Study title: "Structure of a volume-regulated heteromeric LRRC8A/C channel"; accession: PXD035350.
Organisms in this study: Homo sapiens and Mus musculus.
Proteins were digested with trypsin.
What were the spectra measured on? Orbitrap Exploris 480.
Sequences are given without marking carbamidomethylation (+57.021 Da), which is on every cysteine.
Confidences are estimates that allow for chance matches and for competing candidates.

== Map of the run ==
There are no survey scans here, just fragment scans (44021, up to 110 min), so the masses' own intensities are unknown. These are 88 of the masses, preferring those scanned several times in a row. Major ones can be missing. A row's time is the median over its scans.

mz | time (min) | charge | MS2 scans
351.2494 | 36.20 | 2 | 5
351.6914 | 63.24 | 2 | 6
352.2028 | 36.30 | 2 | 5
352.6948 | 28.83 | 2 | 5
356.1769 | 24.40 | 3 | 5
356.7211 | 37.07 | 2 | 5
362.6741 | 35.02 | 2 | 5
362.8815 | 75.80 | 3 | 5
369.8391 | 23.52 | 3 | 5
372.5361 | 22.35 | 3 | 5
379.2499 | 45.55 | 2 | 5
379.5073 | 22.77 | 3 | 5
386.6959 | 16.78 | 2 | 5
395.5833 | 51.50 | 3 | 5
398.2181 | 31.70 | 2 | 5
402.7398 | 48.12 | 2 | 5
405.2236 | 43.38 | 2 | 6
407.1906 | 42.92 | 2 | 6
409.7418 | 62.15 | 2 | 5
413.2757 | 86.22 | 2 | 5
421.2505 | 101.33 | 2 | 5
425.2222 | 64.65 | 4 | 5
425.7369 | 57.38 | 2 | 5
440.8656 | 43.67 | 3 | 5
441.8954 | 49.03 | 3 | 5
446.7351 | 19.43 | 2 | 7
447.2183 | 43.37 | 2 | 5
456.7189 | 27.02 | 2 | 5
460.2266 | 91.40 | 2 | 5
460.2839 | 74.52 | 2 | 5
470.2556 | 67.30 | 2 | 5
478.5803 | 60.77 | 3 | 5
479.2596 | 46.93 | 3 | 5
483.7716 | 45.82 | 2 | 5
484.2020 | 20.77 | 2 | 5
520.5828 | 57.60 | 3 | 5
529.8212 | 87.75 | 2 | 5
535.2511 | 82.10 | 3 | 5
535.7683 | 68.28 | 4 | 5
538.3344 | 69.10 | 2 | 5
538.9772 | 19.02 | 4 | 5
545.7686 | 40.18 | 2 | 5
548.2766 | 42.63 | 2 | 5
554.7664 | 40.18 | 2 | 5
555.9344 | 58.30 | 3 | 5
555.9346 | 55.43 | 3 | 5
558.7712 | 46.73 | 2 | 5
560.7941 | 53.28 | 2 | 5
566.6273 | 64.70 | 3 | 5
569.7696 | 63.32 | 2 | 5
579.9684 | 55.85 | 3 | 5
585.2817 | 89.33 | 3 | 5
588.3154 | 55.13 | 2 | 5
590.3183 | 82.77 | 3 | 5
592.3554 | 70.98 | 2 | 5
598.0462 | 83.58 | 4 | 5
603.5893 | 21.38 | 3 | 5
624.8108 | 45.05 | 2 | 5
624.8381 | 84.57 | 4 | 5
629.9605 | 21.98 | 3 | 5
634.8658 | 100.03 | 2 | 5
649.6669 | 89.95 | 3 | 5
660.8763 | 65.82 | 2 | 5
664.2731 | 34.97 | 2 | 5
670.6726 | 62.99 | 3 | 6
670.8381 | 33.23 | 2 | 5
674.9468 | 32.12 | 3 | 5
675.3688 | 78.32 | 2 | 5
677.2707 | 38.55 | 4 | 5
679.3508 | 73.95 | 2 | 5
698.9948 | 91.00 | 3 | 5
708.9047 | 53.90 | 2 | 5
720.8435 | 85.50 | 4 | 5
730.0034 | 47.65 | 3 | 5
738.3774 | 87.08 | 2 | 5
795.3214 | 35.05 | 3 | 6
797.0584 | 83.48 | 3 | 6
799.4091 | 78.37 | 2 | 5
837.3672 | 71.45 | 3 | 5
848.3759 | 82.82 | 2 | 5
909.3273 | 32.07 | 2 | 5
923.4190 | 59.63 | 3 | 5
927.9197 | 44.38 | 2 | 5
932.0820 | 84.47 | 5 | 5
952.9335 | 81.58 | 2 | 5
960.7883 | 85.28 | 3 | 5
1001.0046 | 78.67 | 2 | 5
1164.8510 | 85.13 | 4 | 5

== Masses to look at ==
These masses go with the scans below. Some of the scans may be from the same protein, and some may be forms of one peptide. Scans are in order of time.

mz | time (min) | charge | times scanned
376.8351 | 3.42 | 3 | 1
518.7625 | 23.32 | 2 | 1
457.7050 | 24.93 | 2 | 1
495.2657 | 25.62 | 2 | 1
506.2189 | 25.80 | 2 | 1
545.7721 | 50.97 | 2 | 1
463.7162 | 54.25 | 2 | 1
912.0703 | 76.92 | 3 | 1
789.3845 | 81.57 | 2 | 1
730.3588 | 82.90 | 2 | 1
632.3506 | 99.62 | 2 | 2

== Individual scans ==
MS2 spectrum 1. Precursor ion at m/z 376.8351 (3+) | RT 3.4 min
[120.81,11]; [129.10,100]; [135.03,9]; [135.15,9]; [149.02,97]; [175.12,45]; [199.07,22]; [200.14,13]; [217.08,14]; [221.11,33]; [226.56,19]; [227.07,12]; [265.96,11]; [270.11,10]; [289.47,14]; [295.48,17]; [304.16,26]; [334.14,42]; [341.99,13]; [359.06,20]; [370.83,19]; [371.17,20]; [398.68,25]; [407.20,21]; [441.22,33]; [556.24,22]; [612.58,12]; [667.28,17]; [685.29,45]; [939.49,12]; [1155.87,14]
Leading candidate: EDAKEDHER
Posterior probability: 0.99
From: Nuclear pore complex protein Nup107 (NUP107, P57740)
Ions assigned:
175.12: y1
200.14: internal AK
217.08: a2
221.11: y3++
227.07: b2-H2O
270.11: y4-NH3++
295.48: y7+++
304.16: y2
334.14: y5-H2O++
370.83: precursor-H2O+++
371.17: precursor-H2O+++ isotope
398.68: y6-NH3++
407.20: y6++
441.22: y3
556.24: y4
667.28: y5-H2O
685.29: y5

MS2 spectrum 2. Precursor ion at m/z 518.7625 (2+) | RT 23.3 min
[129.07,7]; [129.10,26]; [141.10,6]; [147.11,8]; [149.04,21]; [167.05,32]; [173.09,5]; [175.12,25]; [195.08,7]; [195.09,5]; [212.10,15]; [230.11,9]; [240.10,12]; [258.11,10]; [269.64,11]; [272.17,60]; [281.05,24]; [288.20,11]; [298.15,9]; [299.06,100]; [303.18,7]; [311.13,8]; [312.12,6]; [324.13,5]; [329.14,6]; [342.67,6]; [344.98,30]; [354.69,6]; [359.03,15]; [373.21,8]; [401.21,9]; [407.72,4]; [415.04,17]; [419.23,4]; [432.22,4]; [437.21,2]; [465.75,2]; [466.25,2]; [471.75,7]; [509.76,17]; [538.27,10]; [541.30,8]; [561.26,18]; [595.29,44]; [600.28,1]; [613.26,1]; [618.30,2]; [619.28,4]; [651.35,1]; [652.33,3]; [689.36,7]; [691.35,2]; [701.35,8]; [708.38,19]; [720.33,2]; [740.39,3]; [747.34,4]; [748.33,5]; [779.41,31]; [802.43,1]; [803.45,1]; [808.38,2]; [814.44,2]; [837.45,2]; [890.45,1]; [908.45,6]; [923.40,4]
Leading candidate: QEALGHEPR
Posterior probability: 0.99
From: RNA-binding protein 45 (RBM45, Q8IUH3)
Ions assigned:
175.12: y1
195.09: internal GH
230.11: a2
240.10: b2-H2O
258.11: b2
269.64: y4++
272.17: y2
298.15: y5++
311.13: b3-H2O
312.12: b3-NH3
324.13: internal GHE
329.14: b3
354.69: y6++
401.21: y3
437.21: internal LGHE
509.76: precursor-H2O++
538.27: y4
595.29: y5
618.30: b6-H2O
619.28: b6-NH3
691.35: y6-NH3
708.38: y6
747.34: b7-H2O
748.33: b7-NH3
779.41: y7
890.45: y8-H2O
908.45: y8

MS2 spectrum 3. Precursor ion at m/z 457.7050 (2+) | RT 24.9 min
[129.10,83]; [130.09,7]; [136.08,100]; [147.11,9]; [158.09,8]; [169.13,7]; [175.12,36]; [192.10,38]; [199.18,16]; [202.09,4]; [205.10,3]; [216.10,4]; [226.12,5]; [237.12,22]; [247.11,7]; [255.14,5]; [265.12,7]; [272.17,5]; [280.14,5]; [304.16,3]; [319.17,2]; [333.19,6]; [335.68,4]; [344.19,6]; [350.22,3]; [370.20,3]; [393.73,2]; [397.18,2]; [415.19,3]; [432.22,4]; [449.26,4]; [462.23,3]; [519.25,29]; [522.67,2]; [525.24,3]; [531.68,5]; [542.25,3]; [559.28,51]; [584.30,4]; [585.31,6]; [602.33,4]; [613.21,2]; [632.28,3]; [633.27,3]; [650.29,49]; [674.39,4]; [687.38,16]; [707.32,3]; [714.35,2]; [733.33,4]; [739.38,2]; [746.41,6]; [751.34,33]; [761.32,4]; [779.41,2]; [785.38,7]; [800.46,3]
Leading candidate: YTMSQER
Posterior probability: 0.99
From: Cytoplasmic dynein 1 heavy chain 1 (DYNC1H1, Q14204)
Ions assigned:
136.08: imm Y
158.09: y1-NH3
175.12: y1
216.10: internal SQ
237.12: a2
247.11: b2-H2O
265.12: b2
304.16: y2
415.19: y3-NH3
432.22: y3
519.25: y4
632.28: y5-H2O
633.27: y5-NH3
650.29: y5
733.33: y6-H2O
751.34: y6

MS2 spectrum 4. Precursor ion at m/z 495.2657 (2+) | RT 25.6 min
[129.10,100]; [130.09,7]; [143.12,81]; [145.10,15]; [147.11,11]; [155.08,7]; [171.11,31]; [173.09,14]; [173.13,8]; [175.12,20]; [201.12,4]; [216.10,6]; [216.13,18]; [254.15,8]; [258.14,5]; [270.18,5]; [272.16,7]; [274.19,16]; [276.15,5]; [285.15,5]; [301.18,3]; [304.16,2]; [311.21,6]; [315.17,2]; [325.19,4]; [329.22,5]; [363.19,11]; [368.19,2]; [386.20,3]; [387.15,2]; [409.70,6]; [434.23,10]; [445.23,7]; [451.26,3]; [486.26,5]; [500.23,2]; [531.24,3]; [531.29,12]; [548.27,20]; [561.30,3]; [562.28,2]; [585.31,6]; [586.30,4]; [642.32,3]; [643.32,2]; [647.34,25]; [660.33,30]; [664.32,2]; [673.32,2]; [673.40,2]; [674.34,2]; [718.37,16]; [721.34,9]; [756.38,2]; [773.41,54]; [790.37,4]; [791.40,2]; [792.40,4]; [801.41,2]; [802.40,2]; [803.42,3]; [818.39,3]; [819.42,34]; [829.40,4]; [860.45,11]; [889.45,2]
Leading candidate: AVTAVNASEK
Posterior probability: 0.99
From: Nuclear pore complex protein Nup107 (NUP107, P57740)
Ions assigned:
129.10: y1-H2O
130.09: y1-NH3
143.12: a2
145.10: internal TA-CO
147.11: y1
155.08: internal TA-H2O
171.11: b2
173.09: internal TA
173.13: internal VT-CO
201.12: internal VT
254.15: b3-H2O
258.14: y2-H2O
272.16: b3
276.15: y2
285.15: internal AVN
315.17: y6-H2O++
325.19: b4-H2O
363.19: y3
386.20: internal TAVN
434.23: y4
486.26: precursor-H2O++
531.24: y5-NH3
548.27: y5
647.34: y6
718.37: y7
801.41: y8-H2O
802.40: y8-NH3
819.42: y8

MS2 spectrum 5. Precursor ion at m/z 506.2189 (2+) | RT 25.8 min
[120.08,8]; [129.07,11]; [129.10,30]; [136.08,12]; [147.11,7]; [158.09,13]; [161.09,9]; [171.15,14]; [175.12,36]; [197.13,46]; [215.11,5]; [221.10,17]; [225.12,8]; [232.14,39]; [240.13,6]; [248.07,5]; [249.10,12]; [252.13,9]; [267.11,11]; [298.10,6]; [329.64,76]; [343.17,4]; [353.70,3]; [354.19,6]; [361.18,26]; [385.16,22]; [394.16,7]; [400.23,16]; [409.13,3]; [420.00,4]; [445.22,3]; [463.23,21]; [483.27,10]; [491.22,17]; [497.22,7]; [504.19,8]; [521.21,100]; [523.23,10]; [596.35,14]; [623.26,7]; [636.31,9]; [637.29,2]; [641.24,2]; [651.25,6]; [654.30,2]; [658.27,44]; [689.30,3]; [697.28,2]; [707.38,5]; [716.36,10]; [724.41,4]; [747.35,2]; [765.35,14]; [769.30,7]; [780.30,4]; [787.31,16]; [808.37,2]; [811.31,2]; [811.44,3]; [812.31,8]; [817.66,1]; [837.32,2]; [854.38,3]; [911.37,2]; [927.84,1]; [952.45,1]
Leading candidate: (pyro)-QIEHCEGR
Posterior probability: 0.99
From: Desmoplakin (DSP, P15924)
Ions assigned:
158.09: y1-NH3
175.12: y1
197.13: a2
215.11: y2-NH3
225.12: b2
232.14: y2
249.10: internal EH-H2O
267.11: internal EH
298.10: internal HC
329.64: y5++
343.17: y3-H2O
361.18: y3
385.16: y6-H2O++
394.16: y6++
463.23: a4
491.22: b4
504.19: y4-NH3
521.21: y4
623.26: a5
641.24: y5-NH3
651.25: b5
658.27: y5
769.30: y6-H2O
780.30: b6
787.31: y6
837.32: b7

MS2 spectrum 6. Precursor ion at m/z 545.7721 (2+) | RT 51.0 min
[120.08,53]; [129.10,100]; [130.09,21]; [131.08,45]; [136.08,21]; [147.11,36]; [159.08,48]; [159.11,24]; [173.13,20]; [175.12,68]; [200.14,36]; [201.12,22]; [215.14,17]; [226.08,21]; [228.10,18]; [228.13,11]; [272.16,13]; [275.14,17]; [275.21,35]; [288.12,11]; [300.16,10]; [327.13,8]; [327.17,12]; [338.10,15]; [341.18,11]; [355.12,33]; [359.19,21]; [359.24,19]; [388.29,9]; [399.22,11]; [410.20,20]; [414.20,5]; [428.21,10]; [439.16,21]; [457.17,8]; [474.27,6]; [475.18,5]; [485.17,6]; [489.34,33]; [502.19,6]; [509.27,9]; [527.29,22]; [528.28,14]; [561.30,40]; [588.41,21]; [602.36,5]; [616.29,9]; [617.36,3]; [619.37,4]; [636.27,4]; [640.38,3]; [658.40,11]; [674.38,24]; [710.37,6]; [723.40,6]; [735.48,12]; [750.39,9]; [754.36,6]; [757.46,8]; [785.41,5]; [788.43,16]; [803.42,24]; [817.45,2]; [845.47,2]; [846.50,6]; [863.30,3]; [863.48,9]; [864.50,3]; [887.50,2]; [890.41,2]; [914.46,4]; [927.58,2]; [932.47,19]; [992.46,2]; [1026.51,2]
Leading candidate: SAEEISDAIR
Posterior probability: 0.99
From: Cytoplasmic dynein 1 heavy chain 1 (DYNC1H1, Q14204)
Ions assigned:
131.08: a2
159.08: b2
175.12: y1
288.12: b3
300.16: internal DAI
359.24: y3
474.27: y4
561.30: y5
674.38: y6
785.41: y7-H2O
803.42: y7
914.46: y8-H2O
932.47: y8

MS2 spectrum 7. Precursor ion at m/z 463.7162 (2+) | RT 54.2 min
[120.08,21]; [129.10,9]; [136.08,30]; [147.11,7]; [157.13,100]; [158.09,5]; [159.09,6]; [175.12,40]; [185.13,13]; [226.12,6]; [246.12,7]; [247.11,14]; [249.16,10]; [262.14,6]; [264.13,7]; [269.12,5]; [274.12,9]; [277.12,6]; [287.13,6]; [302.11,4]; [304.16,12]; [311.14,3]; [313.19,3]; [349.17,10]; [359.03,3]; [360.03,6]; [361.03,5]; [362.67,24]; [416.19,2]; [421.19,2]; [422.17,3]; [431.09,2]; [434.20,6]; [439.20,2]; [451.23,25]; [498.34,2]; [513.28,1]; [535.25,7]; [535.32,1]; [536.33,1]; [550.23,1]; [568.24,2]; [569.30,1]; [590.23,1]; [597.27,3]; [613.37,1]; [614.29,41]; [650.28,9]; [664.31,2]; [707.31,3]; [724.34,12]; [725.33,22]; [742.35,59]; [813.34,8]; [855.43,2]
Leading candidate: LYDWSDK
Posterior probability: 0.95
From: Desmoplakin (DSP, P15924)
Ions assigned:
129.10: y1-H2O
136.08: imm Y
147.11: y1
159.09: imm W
249.16: a2
262.14: y2
349.17: y3
535.25: y4
650.28: y5
813.34: y6

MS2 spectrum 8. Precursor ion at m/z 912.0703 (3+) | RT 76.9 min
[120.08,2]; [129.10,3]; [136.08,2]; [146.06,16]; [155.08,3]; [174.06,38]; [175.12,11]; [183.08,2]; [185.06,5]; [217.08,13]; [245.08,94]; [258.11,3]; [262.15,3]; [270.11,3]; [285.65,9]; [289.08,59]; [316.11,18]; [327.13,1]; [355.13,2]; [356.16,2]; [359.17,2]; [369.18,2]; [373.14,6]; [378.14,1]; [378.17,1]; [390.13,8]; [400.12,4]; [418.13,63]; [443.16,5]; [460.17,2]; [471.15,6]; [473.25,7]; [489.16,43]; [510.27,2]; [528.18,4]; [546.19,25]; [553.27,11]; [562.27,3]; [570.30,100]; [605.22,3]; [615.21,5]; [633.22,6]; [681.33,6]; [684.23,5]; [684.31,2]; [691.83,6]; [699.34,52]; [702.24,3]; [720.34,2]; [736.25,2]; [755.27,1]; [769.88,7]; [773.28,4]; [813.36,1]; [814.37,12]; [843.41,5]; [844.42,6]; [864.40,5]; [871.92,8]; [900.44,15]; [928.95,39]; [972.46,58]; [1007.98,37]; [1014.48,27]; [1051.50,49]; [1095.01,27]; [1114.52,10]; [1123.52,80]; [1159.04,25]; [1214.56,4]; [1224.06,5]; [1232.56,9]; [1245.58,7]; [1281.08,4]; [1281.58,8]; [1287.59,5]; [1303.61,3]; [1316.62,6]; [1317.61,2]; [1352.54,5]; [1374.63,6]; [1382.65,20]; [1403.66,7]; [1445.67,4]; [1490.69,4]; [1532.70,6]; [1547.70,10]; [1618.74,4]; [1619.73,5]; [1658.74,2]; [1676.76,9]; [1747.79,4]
Leading candidate: (ac)-MDEAGSSASGGGFRPGVDSLDEPPNSR
Posterior probability: 0.99
From: RNA-binding protein 45 (RBM45, Q8IUH3)
Ions assigned:
120.08: imm F
146.06: a1
155.08: internal PG
174.06: b1
175.12: y1
217.08: internal DE-CO
245.08: internal DE
258.11: internal EAG
262.15: y2
285.65: y5++
289.08: b2
316.11: internal DEA
359.17: y3-NH3
369.18: internal PGVD
373.14: internal DEAG
390.13: a3
400.12: b3-H2O
418.13: b3
471.15: b4-H2O
473.25: y4
489.16: b4
528.18: b5-H2O
546.19: b5
553.27: y5-NH3
570.30: y5
605.22: a6
615.21: b6-H2O
633.22: b6
681.33: y6-H2O
691.83: y13++
699.34: y6
702.24: b7-H2O
769.88: y14++
773.28: b8-H2O
814.37: y7
843.41: y15++
871.92: y16++
900.44: y17++
928.95: y18++
972.46: y19++
1007.98: y20++
1014.48: y9
1051.50: y21++
1095.01: y22++
1114.52: y23-H2O++
1123.52: y23++
1159.04: y24++
1214.56: y25-H2O++
1281.08: y26++
1281.58: y26++ isotope
1352.54: b14
1382.65: y13

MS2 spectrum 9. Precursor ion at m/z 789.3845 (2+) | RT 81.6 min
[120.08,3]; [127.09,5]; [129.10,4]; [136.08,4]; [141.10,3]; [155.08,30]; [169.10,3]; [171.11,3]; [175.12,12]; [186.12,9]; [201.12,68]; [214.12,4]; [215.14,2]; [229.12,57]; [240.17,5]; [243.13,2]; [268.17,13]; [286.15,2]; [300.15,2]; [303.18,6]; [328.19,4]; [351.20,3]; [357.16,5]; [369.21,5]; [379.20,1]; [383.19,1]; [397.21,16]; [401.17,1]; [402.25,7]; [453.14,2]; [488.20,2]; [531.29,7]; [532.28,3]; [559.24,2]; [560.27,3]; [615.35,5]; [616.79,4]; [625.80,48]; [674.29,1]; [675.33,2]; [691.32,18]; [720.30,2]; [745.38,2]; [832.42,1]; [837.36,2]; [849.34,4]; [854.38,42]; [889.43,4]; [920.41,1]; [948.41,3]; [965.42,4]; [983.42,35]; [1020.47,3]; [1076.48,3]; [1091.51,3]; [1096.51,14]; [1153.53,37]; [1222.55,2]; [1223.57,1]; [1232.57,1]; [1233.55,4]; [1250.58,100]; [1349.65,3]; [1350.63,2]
Leading candidate: DIVPGLEYCEVQR
Posterior probability: 0.99
From: RNA-binding protein 45 (RBM45, Q8IUH3)
Ions assigned:
127.09: internal PG-CO
136.08: imm Y
155.08: internal PG
171.11: internal GL
175.12: y1
201.12: a2
215.14: internal LE-CO
229.12: b2
243.13: internal LE
268.17: internal PGL
286.15: y2-NH3
300.15: internal GLE
303.18: y2
328.19: b3
397.21: internal PGLE
402.25: y3
453.14: internal EYC
531.29: y4
560.27: internal PGLEY
616.79: y10-H2O++
625.80: y10++
674.29: y5-NH3
675.33: y11++
691.32: y5
720.30: internal PGLEYC
837.36: y6-NH3
854.38: y6
965.42: y7-H2O
983.42: y7
1096.51: y8
1153.53: y9
1232.57: y10-H2O
1233.55: y10-NH3
1250.58: y10
1349.65: y11

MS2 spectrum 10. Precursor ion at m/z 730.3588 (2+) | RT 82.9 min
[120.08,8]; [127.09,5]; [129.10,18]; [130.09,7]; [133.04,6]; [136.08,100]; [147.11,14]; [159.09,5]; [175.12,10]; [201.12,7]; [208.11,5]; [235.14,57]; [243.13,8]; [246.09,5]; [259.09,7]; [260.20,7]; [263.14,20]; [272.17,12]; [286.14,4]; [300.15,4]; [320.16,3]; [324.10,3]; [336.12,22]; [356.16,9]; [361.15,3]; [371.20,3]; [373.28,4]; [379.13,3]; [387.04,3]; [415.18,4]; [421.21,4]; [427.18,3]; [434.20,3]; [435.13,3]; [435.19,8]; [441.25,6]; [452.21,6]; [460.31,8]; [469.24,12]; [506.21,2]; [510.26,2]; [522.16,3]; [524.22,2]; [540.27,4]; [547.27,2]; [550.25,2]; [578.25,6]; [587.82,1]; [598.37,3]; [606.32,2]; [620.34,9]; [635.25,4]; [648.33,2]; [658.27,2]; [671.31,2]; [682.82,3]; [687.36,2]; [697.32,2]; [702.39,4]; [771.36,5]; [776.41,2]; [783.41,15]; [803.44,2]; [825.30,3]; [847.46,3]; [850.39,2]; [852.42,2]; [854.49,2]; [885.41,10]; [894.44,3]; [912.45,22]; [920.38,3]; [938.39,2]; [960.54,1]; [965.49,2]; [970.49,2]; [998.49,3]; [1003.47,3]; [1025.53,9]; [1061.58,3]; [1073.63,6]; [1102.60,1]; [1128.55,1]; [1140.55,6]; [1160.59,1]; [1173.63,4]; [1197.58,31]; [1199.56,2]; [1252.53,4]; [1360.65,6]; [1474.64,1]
Leading candidate: VYGDIEYCSIIK
Posterior probability: 0.99
From: RNA-binding protein 45 (RBM45, Q8IUH3)
Ions assigned:
129.10: y1-H2O
130.09: y1-NH3
133.04: imm C(cam)
136.08: imm Y
147.11: y1
201.12: internal SI
235.14: a2
243.13: internal IE
260.20: y2
263.14: b2
286.14: internal GDI
320.16: b3
324.10: internal YC
336.12: internal YGD
361.15: internal CSI
373.28: y3
415.18: internal GDIE
435.19: b4
460.31: y4
524.22: internal YCSI
620.34: y5
783.41: y6
894.44: y7-H2O
912.45: y7
1025.53: y8
1140.55: y9
1197.58: y10
1360.65: y11

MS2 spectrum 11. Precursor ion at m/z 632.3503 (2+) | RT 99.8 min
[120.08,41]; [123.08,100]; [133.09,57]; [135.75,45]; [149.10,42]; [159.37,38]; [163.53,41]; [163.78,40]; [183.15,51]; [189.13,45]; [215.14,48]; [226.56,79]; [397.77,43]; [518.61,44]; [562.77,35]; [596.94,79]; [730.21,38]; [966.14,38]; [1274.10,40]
Leading candidate: unidentified

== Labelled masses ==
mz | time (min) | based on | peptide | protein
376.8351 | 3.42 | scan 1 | EDAKEDHER | NUP107
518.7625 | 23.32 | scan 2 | QEALGHEPR | RBM45
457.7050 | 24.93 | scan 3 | YTMSQER | DYNC1H1
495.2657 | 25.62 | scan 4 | AVTAVNASEK | NUP107
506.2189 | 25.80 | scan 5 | (pyro)-QIEHCEGR | DSP
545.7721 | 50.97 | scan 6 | SAEEISDAIR | DYNC1H1
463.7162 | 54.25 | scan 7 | LYDWSDK | DSP
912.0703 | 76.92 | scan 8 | (ac)-MDEAGSSASGGGFRPGVDSLDEPPNSR | RBM45
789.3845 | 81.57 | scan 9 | DIVPGLEYCEVQR | RBM45
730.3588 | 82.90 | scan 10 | VYGDIEYCSIIK | RBM45
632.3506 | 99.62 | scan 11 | not assigned | -

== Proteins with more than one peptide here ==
- Scans 1 and 4: 2 peptides of Nuclear pore complex protein Nup107 (NUP107, P57740). These scans cover residues 241-250 and 834-842 of its 925 residues.
- Scans 2, 8, 9 and 10: 4 peptides of RNA-binding protein 45 (RBM45, Q8IUH3). These scans cover residues 1-27, 142-153, 210-218 and 268-280 of its 476 residues.
- Scans 3 and 6: 2 peptides of Cytoplasmic dynein 1 heavy chain 1 (DYNC1H1, Q14204). These scans cover residues 2777-2783 and 3355-3364 of its 4646 residues.
- Scans 5 and 7: 2 peptides of Desmoplakin (DSP, P15924). These scans cover residues 295-301 and 678-685 of its 2871 residues.